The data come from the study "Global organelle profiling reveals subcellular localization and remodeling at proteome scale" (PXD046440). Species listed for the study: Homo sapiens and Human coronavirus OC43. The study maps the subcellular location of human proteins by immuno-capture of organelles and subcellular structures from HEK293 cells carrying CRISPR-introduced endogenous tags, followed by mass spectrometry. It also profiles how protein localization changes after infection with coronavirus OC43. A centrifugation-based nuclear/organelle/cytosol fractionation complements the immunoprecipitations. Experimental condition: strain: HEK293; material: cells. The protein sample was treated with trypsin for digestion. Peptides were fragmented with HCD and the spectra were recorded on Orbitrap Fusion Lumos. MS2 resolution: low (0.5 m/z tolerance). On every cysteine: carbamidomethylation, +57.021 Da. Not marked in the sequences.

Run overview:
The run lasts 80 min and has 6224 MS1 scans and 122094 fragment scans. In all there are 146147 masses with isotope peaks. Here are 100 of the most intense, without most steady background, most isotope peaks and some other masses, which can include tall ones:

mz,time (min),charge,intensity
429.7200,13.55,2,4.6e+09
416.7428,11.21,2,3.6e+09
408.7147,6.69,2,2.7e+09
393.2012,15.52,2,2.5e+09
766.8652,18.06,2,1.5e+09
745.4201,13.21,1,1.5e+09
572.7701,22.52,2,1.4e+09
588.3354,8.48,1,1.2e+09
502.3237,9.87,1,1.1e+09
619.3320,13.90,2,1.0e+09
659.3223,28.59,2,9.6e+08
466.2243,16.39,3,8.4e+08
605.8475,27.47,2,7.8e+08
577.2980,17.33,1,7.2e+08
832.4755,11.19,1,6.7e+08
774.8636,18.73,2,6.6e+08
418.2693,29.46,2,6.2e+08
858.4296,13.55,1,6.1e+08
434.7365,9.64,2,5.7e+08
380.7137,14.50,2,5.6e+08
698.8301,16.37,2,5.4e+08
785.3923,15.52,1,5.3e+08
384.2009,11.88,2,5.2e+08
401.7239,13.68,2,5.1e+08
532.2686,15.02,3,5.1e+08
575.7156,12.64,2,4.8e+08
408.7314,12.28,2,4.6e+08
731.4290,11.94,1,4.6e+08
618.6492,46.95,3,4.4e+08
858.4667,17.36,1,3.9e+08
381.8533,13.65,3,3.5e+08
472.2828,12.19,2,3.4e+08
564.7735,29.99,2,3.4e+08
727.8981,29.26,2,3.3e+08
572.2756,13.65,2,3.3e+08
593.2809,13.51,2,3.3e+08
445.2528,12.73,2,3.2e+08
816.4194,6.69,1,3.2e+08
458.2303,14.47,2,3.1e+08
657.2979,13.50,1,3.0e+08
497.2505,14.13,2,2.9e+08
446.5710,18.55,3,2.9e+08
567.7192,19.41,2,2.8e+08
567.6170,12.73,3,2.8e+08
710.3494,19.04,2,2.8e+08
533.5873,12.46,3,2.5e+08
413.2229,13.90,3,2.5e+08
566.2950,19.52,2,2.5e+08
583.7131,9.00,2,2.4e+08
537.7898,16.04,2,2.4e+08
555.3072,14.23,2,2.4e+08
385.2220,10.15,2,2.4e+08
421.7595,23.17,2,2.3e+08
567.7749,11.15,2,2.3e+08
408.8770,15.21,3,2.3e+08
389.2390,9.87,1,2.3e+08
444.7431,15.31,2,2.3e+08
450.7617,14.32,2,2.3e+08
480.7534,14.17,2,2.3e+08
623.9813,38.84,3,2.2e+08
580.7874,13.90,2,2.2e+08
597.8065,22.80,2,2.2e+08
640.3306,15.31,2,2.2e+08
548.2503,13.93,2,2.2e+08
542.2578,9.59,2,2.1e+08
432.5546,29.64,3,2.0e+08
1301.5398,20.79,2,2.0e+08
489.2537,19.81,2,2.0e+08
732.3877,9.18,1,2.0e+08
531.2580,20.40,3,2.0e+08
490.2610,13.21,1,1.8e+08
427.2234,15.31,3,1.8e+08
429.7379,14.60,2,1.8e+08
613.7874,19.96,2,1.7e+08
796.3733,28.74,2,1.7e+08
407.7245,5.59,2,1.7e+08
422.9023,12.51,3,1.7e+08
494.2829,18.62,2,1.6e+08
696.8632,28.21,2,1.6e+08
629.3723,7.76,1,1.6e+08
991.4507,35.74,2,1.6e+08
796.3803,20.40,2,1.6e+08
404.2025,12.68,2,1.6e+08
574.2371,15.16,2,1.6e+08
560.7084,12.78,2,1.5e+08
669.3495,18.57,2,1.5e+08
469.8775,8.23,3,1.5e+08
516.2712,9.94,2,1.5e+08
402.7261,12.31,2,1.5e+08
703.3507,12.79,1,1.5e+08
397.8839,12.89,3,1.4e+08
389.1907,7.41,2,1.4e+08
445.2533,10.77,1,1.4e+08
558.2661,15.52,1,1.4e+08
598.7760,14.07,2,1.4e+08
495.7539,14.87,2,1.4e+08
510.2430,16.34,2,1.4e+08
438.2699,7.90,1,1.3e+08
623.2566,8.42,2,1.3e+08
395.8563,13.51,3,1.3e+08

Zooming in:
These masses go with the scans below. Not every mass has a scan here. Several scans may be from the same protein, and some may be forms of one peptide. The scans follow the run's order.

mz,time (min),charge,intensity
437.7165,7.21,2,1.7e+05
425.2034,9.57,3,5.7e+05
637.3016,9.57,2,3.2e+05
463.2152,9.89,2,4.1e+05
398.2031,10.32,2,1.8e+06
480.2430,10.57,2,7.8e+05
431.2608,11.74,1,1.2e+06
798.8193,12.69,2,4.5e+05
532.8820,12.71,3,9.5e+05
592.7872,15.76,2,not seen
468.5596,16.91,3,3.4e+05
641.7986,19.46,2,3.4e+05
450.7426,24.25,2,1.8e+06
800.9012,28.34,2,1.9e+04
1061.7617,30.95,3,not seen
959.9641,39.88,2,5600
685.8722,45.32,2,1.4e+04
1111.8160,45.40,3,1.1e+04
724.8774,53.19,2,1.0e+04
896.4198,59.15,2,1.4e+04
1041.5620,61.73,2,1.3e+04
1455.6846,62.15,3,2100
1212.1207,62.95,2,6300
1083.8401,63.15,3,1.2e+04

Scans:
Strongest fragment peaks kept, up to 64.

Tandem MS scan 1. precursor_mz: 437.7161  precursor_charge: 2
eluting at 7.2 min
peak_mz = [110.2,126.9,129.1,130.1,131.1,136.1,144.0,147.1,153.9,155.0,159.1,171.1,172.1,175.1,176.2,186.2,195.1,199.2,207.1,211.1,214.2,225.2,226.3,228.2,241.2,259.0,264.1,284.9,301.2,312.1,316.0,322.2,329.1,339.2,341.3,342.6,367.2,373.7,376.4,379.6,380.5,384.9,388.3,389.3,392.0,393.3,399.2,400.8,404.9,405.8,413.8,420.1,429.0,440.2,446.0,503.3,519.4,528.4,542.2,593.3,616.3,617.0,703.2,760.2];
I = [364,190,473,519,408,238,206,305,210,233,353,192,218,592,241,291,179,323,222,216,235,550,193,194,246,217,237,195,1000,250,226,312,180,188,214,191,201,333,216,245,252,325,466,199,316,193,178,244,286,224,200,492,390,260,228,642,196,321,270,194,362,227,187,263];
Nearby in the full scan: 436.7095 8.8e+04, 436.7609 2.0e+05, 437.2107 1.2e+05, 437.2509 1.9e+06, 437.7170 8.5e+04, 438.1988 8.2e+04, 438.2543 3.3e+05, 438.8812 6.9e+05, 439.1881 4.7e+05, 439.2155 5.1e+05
Fragment matches: 147.1 y1; 301.2 y3; 388.3 y4; 503.3 y5; 616.3 y6; 703.2 y7; 172.1 b2; 259.0 b3; 129.1 y1-H2O; 155.0 b2-NH3; 241.2 b3-H2O; 144.0 a2; 429.0 precursor-H2O²⁺
Best match: NGSLDSPGK (fairly high)

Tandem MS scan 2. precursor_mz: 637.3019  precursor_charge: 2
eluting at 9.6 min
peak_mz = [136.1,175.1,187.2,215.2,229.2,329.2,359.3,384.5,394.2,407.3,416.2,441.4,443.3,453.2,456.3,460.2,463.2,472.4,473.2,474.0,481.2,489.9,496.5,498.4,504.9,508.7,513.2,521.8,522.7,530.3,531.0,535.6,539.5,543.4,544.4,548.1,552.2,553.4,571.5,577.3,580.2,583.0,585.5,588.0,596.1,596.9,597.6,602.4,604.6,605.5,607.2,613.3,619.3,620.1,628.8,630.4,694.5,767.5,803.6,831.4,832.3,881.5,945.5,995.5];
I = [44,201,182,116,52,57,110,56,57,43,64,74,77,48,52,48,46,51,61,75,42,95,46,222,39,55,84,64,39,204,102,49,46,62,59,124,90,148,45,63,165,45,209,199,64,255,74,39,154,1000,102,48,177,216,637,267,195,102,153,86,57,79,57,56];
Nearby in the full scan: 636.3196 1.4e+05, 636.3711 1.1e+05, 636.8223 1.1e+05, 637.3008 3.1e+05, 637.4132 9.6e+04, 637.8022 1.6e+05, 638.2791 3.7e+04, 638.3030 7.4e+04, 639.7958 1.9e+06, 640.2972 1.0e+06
Fragment matches: 175.1 y1; 359.3 y3; 460.2 y4; 607.2 y5; 694.5 y6; 831.4 y7; 945.5 y8; 530.3 y9²⁺; 215.2 b2; 329.2 b3; 187.2 a2; 580.2 b5 or y10²⁺; 832.3 y7 isotope
Best match: DVNNHSM[Oxidation]TAIR (high)

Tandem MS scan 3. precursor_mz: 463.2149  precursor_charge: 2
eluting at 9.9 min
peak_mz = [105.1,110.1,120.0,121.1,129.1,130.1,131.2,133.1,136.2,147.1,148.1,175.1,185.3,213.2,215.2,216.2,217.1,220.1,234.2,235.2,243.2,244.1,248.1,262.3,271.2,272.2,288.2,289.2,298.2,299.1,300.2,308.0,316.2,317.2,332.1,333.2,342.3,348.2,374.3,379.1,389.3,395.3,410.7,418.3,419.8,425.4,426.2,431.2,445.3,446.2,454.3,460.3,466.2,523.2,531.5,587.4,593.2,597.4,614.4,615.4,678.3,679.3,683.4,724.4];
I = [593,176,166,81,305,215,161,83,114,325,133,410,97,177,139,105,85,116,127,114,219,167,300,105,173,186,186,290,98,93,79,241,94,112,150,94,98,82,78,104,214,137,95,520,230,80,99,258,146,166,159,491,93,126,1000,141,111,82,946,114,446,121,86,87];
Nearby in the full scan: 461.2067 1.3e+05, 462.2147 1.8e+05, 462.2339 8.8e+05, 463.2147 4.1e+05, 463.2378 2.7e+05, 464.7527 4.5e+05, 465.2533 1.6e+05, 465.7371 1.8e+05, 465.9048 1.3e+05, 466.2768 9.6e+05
Fragment matches: 175.1 y1; 288.2 y2; 389.3 y3; 460.3 y4; 531.5 y5; 678.3 y6; 419.8 y7²⁺; 248.1 b2; 395.3 b3; 466.2 b4; 271.2 y2-NH3; 220.1 a2; 454.3 precursor-H2O²⁺; 679.3 y6 isotope
Best match: SCM[Oxidation]AATLR (high)

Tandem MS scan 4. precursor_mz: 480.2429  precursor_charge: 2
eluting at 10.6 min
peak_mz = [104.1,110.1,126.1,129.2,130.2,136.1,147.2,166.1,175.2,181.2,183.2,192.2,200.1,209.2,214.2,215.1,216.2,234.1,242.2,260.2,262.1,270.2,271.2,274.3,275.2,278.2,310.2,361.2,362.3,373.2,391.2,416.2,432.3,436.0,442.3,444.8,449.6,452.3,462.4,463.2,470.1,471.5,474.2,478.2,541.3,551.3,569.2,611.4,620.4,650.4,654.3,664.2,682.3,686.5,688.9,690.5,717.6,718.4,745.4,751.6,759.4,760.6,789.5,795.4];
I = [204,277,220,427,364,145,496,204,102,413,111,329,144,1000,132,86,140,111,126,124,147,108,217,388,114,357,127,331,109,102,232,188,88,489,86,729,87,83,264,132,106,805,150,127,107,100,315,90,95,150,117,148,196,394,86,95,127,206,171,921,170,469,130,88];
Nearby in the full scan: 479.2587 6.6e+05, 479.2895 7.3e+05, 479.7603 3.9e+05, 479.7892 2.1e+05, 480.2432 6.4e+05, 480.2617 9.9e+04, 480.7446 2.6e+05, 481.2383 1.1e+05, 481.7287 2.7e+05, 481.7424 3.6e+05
Fragment matches: 147.2 y1; 278.2 y2; 391.2 y3; 650.4 y5; 751.6 y6; 444.8 y7²⁺; 209.2 b2; 310.2 b3; 470.1 b4; 569.2 b5; 682.3 b6; 129.2 y1-H2O; 260.2 y2-H2O; 452.3 b4-H2O; 551.3 b5-H2O; 795.4 b7-H2O; 181.2 a2; 471.5 precursor-H2O²⁺; 104.1 imm. M; 110.1 imm. H
Best match: AHTCVLMK (high)

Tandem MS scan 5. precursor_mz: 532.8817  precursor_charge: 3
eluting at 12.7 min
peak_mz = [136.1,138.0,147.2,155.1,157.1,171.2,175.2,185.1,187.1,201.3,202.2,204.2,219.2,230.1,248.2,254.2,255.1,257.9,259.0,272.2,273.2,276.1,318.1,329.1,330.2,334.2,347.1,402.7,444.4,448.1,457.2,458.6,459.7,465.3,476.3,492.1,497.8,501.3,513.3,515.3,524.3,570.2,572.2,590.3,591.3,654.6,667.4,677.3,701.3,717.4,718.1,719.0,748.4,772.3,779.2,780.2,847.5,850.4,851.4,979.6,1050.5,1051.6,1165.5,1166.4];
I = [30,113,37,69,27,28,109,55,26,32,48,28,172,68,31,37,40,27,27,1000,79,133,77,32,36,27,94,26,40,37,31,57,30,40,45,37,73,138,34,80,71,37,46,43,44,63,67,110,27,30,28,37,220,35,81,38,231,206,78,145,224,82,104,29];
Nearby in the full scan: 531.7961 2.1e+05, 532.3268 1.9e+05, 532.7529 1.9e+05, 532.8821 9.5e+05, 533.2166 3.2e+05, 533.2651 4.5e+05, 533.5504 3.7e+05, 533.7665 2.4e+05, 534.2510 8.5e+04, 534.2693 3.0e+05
Fragment matches: 175.2 y1; 272.2 y2; 1050.5 y9; 719.0 y13²⁺; 276.1 b2; 347.1 b3; 476.3 b4; 524.3 b10²⁺; 254.2 y2-H2O; 329.1 b3-H2O; 515.3 b10-H2O²⁺; 248.2 a2; 136.1 imm. Y; 1051.6 y9 isotope
Best match: CDAEAGRGDDYDPR (high)

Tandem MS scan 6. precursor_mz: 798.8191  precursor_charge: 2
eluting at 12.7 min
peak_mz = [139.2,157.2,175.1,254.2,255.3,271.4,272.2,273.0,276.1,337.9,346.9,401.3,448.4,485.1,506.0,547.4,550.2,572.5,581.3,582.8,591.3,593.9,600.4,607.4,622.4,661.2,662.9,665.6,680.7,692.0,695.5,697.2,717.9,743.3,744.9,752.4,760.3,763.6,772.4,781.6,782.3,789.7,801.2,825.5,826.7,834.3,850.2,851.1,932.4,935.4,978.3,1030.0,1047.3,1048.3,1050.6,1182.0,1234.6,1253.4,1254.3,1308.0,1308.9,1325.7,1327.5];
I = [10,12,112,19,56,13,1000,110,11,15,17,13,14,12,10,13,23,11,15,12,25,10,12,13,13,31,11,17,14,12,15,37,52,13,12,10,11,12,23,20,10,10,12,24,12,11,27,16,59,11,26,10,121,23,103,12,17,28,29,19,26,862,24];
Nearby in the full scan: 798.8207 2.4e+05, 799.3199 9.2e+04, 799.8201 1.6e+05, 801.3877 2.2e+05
The same neutral mass as scan 5, in a different charge state and at about the same time. The peaks in common include that scan's y1, y2 and y9.
Fragment matches: 175.1 y1; 272.2 y2; 550.2 y4; 1050.6 y9; 661.2 y12²⁺; 932.4 b9; 1047.3 b10; 1325.7 b12; 255.3 y2-NH3; 1048.3 b10 isotope
Best match: CDAEAGRGDDYDPR (high)

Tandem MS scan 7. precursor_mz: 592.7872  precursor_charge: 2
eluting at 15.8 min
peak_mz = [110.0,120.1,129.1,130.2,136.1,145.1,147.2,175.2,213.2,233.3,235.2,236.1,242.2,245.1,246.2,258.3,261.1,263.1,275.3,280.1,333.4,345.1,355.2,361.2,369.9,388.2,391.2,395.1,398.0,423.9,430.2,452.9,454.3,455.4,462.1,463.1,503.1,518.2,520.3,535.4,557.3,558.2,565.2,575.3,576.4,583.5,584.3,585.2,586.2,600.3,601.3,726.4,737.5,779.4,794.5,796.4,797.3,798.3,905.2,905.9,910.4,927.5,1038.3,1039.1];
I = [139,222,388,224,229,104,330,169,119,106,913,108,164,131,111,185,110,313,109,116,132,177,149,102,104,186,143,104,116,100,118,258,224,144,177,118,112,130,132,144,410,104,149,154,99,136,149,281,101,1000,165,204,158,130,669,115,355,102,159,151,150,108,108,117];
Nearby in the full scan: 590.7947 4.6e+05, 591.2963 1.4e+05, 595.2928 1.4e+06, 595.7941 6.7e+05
Fragment matches: 147.2 y1; 275.3 y2; 388.2 y3; 503.1 y4; 600.3 y5; 737.5 y6; 794.5 y7; 535.4 y9²⁺; 263.1 b2; 391.2 b3; 585.2 b5; 797.3 b7; 910.4 b8; 129.1 y1-H2O; 245.1 b2-H2O; 430.2 b4-H2O; 235.2 a2; 110.0 imm. H; 120.1 imm. F; 586.2 b5 isotope; 601.3 y5 isotope; 798.3 b7 isotope
Best match: DFQGHPDLQK (high)

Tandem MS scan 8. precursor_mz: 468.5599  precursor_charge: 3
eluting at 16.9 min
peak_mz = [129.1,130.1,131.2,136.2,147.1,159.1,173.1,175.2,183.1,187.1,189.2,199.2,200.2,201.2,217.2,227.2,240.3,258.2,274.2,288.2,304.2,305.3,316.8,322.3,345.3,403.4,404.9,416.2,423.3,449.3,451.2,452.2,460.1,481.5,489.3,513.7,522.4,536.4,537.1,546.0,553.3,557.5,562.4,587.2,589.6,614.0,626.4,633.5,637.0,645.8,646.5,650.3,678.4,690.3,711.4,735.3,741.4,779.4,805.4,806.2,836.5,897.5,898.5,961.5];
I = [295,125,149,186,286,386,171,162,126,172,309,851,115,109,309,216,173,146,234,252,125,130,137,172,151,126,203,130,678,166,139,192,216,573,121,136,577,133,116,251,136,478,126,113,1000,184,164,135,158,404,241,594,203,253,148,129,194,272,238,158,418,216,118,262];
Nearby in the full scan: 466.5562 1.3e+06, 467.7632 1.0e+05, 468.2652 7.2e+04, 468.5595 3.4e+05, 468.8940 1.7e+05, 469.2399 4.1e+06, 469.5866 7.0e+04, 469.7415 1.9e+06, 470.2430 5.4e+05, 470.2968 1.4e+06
Fragment matches: 147.1 y1; 553.3 y4; 690.3 y5; 805.4 y6; 403.4 y6²⁺; 961.5 y8; 481.5 y8²⁺; 546.0 y9²⁺; 589.6 y10²⁺; 645.8 y11²⁺; 227.2 b2; 129.1 y1-H2O; 199.2 a2
Best match: ILSEGVDHCM[Oxidation]VK (high)

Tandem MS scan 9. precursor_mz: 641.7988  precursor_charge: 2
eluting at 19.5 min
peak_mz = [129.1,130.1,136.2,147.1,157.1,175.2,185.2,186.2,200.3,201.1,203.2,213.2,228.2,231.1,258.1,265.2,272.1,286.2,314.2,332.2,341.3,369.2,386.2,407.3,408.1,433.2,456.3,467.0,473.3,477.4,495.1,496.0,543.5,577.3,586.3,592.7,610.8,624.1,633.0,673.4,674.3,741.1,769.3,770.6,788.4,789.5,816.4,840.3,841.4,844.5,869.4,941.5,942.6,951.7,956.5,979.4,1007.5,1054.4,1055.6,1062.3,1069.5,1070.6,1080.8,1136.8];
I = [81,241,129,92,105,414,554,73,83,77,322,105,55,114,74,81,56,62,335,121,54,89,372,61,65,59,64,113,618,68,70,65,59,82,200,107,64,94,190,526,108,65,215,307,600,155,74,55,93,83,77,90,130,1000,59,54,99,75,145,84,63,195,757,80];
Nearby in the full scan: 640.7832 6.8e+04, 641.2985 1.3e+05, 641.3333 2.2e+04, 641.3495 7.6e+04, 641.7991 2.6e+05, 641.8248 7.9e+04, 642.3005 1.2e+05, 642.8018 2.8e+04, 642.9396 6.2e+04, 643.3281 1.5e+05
Fragment matches: 175.2 y1; 386.2 y3; 473.3 y4; 586.3 y5; 673.4 y6; 788.4 y7; 951.7 y8; 1080.8 y9; 203.2 b2; 332.2 b3; 495.1 b4; 157.1 y1-H2O; 272.1 y2-NH3; 369.2 y3-NH3; 456.3 y4-NH3; 185.2 b2-H2O; 314.2 b3-H2O; 477.4 b4-H2O; 869.4 a8; 633.0 precursor-H2O²⁺; 136.2 imm. Y; 674.3 y6 isotope; 789.5 y7 isotope
Best match: TTEYDSISPNR (high)

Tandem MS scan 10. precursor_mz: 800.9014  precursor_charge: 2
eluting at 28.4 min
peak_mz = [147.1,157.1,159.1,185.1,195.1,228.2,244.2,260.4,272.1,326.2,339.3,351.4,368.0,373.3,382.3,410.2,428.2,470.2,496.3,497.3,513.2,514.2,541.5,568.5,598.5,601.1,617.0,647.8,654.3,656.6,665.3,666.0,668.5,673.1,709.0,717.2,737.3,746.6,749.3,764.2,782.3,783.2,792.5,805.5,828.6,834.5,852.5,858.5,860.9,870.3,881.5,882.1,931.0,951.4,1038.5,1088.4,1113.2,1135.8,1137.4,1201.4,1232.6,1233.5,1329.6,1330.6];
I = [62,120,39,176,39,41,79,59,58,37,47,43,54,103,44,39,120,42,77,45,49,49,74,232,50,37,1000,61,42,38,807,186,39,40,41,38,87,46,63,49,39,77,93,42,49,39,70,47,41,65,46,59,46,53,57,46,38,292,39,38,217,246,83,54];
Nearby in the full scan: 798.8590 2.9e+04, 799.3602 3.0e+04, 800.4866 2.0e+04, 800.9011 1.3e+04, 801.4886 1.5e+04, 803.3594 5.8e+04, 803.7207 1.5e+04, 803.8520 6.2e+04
Fragment matches: 373.3 y3; 737.3 y6; 852.5 y7; 1038.5 y9; 568.5 y10²⁺; 1232.6 y11; 617.0 y11²⁺; 1329.6 y12; 665.3 y12²⁺; 185.1 b2; 272.1 b3; 749.3 b8; 157.1 a2; 244.2 a3; 1330.6 y12 isotope
Best match: ALSPPPSVDSNYPTR (high)

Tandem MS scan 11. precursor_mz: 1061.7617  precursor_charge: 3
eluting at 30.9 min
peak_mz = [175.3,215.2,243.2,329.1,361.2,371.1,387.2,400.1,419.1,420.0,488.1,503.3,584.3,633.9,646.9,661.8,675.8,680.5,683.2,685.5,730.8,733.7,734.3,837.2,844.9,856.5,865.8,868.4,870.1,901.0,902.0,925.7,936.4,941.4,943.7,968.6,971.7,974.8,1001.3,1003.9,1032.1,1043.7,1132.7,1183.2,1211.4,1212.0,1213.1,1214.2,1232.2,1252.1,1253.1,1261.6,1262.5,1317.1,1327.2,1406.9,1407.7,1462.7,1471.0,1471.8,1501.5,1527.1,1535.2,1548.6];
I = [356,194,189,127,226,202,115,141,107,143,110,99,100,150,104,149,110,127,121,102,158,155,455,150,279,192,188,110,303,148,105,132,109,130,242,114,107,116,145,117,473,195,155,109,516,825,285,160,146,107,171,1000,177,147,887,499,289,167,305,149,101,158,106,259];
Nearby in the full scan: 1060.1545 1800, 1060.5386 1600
Fragment matches: no ion series assigned
Best match: no confident match

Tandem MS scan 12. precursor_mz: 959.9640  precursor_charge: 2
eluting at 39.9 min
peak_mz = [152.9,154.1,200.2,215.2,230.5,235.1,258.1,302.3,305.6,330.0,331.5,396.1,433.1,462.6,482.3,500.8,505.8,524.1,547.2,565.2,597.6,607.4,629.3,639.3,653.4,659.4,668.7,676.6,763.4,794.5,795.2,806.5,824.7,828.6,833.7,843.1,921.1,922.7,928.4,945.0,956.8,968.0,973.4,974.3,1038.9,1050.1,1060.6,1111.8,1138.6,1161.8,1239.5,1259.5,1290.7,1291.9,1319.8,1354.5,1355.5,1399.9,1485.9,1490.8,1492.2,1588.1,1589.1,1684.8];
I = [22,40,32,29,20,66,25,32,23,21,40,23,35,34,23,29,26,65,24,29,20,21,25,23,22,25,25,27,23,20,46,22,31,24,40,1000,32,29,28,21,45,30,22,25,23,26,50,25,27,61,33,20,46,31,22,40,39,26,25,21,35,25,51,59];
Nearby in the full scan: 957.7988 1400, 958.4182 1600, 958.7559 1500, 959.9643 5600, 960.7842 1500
Fragment matches: 331.5 y3; 547.2 y5; 763.4 y7; 1060.6 y10; 1161.8 y11; 1290.7 y12; 1490.8 y14; 794.5 y15²⁺; 843.1 y16²⁺; 235.1 b2; 629.3 b6; 200.2 y2-H2O; 928.4 b9-H2O; 1138.6 b11-H2O; 1354.5 b13-H2O; 1355.5 b13-H2O isotope
Best match: SM[Oxidation]PPSLETSPITDTDLAK (high)

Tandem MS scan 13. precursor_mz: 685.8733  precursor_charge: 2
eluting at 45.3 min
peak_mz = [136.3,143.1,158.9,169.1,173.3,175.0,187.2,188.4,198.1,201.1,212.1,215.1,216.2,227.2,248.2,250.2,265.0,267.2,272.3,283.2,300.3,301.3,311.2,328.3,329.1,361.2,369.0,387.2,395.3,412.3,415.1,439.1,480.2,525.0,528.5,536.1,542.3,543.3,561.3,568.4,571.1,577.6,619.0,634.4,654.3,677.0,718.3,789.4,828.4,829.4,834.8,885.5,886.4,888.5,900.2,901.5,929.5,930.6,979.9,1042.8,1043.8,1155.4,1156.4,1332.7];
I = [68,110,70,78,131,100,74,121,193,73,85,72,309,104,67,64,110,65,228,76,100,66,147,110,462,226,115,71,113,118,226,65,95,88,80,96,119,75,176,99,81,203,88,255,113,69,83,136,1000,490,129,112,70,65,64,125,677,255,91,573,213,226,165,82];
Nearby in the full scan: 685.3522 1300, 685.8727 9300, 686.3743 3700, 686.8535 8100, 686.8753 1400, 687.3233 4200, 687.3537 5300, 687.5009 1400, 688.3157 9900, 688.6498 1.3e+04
Fragment matches: 175.0 y1; 361.2 y2; 561.3 y4; 828.4 y7; 415.1 y7²⁺; 929.5 y8; 1042.8 y9; 216.2 b2; 329.1 b3; 198.1 b2-H2O; 311.2 b3-H2O; 677.0 precursor-H2O²⁺; 158.9 imm. W; 829.4 y7 isotope; 930.6 y8 isotope; 1043.8 y9 isotope
Best match: NTLLTPAVAEWR (high)

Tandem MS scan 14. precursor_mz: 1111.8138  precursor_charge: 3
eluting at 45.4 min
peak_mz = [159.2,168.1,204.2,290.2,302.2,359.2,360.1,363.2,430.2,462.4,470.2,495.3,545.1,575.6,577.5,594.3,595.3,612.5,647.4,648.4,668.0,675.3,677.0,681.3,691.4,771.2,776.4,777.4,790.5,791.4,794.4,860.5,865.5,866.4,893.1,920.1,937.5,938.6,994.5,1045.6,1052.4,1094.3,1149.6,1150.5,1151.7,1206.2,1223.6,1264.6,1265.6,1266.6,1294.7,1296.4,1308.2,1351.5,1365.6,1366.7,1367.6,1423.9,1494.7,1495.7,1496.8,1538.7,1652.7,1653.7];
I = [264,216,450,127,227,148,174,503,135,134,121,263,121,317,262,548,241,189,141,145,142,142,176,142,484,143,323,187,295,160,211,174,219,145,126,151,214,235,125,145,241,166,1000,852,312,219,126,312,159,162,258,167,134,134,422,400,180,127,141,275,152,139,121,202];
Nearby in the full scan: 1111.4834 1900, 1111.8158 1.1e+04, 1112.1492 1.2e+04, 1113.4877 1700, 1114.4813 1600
Fragment matches: 363.2 y3; 462.4 y4; 577.5 y5; 691.4 y6; 790.5 y7; 937.5 y8; 1052.4 y9; 1149.6 y10; 575.6 y10²⁺; 1264.6 y11; 1365.6 y12; 1494.7 y13; 495.3 b6; 594.3 b7; 681.3 b8; 794.4 b9; 865.5 b10; 1223.6 b13; 612.5 b13²⁺; 1294.7 b14; 1351.5 b15; 1652.7 b18; 920.1 b19²⁺; 776.4 b9-H2O; 1266.6 a14; 595.3 b7 isotope; 777.4 b9-H2O isotope; 791.4 y7 isotope; 866.4 b10 isotope; 1150.5 y10 isotope; 1265.6 y11 isotope; 1366.7 y12 isotope
Best match: ASAGHAVSIAQDDAGADDWETDPDFVNDVSEK picked at isotope +1 (medium); alternatively ASAGHAVSIAQ[Deamidated]DDAGADDWETDPDFVNDVSEK (very low)
The extra dalton could be deamidation or an isotope peak.

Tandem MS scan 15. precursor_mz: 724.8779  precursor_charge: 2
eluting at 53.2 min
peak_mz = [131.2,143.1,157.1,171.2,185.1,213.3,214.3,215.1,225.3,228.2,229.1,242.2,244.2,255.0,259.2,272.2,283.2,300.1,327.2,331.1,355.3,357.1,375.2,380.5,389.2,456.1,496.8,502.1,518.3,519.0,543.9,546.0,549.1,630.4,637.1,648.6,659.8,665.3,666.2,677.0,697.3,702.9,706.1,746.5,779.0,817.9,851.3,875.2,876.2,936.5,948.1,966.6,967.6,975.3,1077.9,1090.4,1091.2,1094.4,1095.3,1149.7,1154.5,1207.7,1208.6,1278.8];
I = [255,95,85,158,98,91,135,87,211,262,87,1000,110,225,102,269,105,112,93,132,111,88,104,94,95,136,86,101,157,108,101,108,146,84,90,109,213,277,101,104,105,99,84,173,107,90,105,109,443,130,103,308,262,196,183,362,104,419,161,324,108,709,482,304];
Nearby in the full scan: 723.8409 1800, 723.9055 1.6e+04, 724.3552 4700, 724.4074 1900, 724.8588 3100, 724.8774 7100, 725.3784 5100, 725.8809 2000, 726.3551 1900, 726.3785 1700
Fragment matches: 518.3 y5; 665.3 y6; 851.3 y7; 966.6 y8; 1094.4 y9; 1207.7 y10; 242.2 b2; 355.3 b3; 300.1 y3-NH3; 225.3 b2-NH3; 214.3 a2; 327.2 a3; 666.2 y6 isotope; 1095.3 y9 isotope; 1208.6 y10 isotope
Best match: IQIQDWFSNGIK (high)

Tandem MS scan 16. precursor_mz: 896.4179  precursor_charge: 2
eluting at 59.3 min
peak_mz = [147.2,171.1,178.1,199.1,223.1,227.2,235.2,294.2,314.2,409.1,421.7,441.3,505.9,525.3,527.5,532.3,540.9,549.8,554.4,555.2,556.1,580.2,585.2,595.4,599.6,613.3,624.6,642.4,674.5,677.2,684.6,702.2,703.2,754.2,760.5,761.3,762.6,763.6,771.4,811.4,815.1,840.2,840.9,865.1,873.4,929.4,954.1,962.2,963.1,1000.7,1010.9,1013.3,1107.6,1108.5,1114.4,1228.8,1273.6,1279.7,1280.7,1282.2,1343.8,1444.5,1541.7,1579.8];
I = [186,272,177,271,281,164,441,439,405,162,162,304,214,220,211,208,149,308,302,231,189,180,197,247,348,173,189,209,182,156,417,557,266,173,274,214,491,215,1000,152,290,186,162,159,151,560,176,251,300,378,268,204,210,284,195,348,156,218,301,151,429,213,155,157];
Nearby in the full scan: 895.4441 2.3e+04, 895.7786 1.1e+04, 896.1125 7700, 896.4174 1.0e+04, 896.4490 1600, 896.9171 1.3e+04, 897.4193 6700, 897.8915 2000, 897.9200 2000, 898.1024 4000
Fragment matches: 147.2 y1; 294.2 y2; 441.3 y3; 702.2 y5; 929.4 y7; 1000.7 y8; 1114.4 y9; 1228.8 y10; 1343.8 y11; 1444.5 y12; 1541.7 y13; 771.4 y13²⁺; 815.1 y14²⁺; 223.1 a2; 703.2 y5 isotope
Best match: YSPTDNNANIFNFFK (high)

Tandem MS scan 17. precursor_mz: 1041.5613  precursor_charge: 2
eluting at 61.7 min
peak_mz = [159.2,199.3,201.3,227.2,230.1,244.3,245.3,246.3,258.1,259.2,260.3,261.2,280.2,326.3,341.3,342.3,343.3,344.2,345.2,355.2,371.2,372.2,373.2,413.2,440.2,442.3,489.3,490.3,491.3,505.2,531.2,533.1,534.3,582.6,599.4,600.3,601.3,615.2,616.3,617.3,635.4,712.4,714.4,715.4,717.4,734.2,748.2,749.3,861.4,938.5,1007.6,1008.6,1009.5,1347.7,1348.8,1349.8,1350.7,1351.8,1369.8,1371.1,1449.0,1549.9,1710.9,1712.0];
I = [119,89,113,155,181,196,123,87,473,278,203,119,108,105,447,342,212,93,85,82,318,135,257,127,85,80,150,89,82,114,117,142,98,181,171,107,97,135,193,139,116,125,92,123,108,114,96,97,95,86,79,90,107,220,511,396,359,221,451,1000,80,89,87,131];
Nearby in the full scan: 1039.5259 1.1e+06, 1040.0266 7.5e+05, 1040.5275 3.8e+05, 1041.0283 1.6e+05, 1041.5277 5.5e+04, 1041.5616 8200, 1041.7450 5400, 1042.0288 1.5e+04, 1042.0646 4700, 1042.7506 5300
Fragment matches: no ion series assigned
Best match: no reliable match

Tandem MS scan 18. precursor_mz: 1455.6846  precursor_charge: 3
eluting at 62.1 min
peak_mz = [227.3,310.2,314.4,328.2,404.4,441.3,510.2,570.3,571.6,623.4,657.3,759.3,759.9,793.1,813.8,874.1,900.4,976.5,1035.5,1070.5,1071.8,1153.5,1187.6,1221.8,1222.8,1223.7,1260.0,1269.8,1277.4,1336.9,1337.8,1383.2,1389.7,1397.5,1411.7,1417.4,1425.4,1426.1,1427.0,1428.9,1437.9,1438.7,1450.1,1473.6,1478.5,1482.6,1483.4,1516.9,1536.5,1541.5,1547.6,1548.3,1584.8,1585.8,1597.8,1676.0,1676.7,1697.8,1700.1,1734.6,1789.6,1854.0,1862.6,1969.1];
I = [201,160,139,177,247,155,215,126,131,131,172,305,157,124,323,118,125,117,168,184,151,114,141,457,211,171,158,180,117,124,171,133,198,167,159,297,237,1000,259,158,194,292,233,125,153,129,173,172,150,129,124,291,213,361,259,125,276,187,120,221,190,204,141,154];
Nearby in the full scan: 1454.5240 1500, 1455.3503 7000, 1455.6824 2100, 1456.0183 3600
Fragment matches: 404.4 y4; 759.3 y7; 1035.5 y9; 1221.8 y11; 1336.9 y12; 1437.9 y13; 1584.8 y14; 793.1 y14²⁺; 1697.8 y15; 1426.1 y25²⁺; 1482.6 y26²⁺; 1547.6 y27²⁺; 1676.7 y30²⁺; 1862.6 y33²⁺; 1070.5 b10; 1277.4 b23²⁺; 623.4 b6-H2O; 1153.5 b11-H2O; 1222.8 y11 isotope
Best match: ISPETLEQDGTVMLPDCHTEGQN[Deamidated]ILFTDGEYINQIAASR picked at isotope +1 (low); alternatively ISPETLEQDGTVMLPDCHTEGQNILFTDGEYINQIAASR picked at isotope +2 (very low); alternatively ISPETLEQDGTVMLPDCHTEGQ[Deamidated]NILFTDGEYINQIAASR picked at isotope +1 (very low)
The extra dalton could be deamidation or an isotope peak.

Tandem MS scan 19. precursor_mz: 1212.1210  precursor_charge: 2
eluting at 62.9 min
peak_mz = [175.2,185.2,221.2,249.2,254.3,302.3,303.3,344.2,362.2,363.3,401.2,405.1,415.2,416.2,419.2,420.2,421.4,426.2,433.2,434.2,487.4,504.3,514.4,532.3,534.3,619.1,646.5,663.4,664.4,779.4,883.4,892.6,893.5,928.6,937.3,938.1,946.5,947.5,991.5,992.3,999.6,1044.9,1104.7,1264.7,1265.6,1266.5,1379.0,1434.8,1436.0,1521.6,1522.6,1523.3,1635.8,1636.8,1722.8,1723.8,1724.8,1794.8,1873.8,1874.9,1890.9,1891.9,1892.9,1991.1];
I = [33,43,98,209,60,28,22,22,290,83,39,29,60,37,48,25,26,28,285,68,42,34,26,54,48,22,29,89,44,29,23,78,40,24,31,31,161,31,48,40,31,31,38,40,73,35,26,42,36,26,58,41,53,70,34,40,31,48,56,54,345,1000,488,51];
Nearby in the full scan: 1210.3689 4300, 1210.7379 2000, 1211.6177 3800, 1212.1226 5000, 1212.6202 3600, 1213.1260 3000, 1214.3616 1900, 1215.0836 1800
Fragment matches: 175.2 y1; 421.4 y3; 534.3 y4; 663.4 y5; 892.6 y7; 991.5 y8; 1104.7 y9; 1264.7 y10; 1434.8 y12; 1636.8 y14; 1723.8 y15; 1794.8 y16; 1891.9 y17; 946.5 y17²⁺; 1991.1 y18; 249.2 b2; 362.2 b3; 433.2 b4; 532.3 b5; 1873.8 y17-H2O; 344.2 b3-H2O; 415.2 b4-H2O; 514.4 b5-H2O; 221.2 a2; 504.3 a5; 363.3 b3 isotope; 434.2 b4 isotope; 664.4 y5 isotope; 893.5 y7 isotope; 1436.0 y12 isotope; 1724.8 y15 isotope; 1892.9 y17 isotope
Best match: TFIAVPASN[Deamidated]SGLCIVNDELFVR (low); alternatively TFIAVPASNSGLCIVN[Deamidated]DELFVR (very low)
Same sequence; the site is what is uncertain.

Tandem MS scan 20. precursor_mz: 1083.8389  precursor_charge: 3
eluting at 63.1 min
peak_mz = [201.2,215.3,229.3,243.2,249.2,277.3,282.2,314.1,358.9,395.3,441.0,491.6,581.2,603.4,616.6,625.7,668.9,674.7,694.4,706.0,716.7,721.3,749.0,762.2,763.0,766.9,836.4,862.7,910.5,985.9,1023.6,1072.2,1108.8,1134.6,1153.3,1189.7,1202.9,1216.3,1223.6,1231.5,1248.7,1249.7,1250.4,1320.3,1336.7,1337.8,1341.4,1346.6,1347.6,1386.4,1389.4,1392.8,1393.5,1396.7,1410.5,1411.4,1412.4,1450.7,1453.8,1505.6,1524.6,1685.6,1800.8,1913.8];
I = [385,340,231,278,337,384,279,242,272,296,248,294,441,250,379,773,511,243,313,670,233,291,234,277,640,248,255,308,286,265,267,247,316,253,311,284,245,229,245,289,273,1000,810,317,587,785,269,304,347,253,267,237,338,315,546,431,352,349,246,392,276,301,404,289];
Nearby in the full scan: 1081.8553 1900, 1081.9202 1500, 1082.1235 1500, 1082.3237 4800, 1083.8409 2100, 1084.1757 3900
Fragment matches: 395.3 y3; 581.2 y5; 694.4 y6; 910.5 y8; 491.6 y9²⁺; 1153.3 y11; 1250.4 y12; 1337.8 y13; 1450.7 y14; 1341.4 y25²⁺; 277.3 b2; 762.2 b7; 1410.5 b13; 706.0 b13²⁺; 1505.6 b14-H2O; 249.2 a2; 1411.4 b13 isotope
Best match: EFAYGGHPYPFSGIFEISPGN[Deamidated]ASELGETFK (very low); alternatively EFAYGGHPYPFSGIFEISPGNASELGETFK picked at isotope +1 (very low)
The extra dalton could be deamidation or an isotope peak.

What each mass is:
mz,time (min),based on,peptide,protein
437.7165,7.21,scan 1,NGSLDSPGK,NUDC
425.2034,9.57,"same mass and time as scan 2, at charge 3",DVNNHSM[Oxidation]TAIR,MYCBP2
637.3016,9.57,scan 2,DVNNHSM[Oxidation]TAIR,MYCBP2
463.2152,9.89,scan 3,SCM[Oxidation]AATLR,NXF1
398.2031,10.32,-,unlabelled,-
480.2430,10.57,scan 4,AHTCVLMK,MYCBP2
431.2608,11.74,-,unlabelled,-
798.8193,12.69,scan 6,CDAEAGRGDDYDPR,MYCBP2
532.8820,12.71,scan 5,CDAEAGRGDDYDPR,MYCBP2
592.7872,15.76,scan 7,DFQGHPDLQK,PLK4
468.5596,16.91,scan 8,ILSEGVDHCM[Oxidation]VK,MYCBP2
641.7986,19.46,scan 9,TTEYDSISPNR,PLK4
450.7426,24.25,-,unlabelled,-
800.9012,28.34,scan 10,ALSPPPSVDSNYPTR,PLK4
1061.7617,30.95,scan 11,unlabelled,-
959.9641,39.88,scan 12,SM[Oxidation]PPSLETSPITDTDLAK,MYCBP2
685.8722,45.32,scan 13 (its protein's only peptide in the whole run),NTLLTPAVAEWR,RAB11FIP2 (rests on one peptide)
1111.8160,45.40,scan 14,ASAGHAVSIAQDDAGADDWETDPDFVNDVSEK picked at isotope +1 (uncertain),CTTN
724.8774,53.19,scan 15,IQIQDWFSNGIK,MYCBP2
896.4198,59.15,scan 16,YSPTDNNANIFNFFK,PLK4
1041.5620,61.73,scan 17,unlabelled,-
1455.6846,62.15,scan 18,ISPETLEQDGTVMLPDCHTEGQN[Deamidated]ILFTDGEYINQIAASR picked at isotope +1 (uncertain),MYCBP2
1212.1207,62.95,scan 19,TFIAVPASN[Deamidated]SGLCIVNDELFVR (only a guess),"NXF1, if the peptide is right"
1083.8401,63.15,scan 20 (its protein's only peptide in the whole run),EFAYGGHPYPFSGIFEISPGN[Deamidated]ASELGETFK (only a guess),"DESI2, if the peptide is right (rests on one peptide)"

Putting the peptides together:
- Scans 2, 4, 5, 6, 8, 12, 15 and 18: 7 peptides of E3 ubiquitin-protein ligase MYCBP2 (MYCBP2, O75592). These scans cover residues 335-346, 427-476, 691-698, 1508-1519, 3452-3469 and 4558-4571 of its 4678 residues.
- Scans 7, 9, 10 and 16: 4 peptides of Serine/threonine-protein kinase PLK4 (PLK4, O00444). These scans cover residues 420-434, 492-512 and 815-829 of its 970 residues.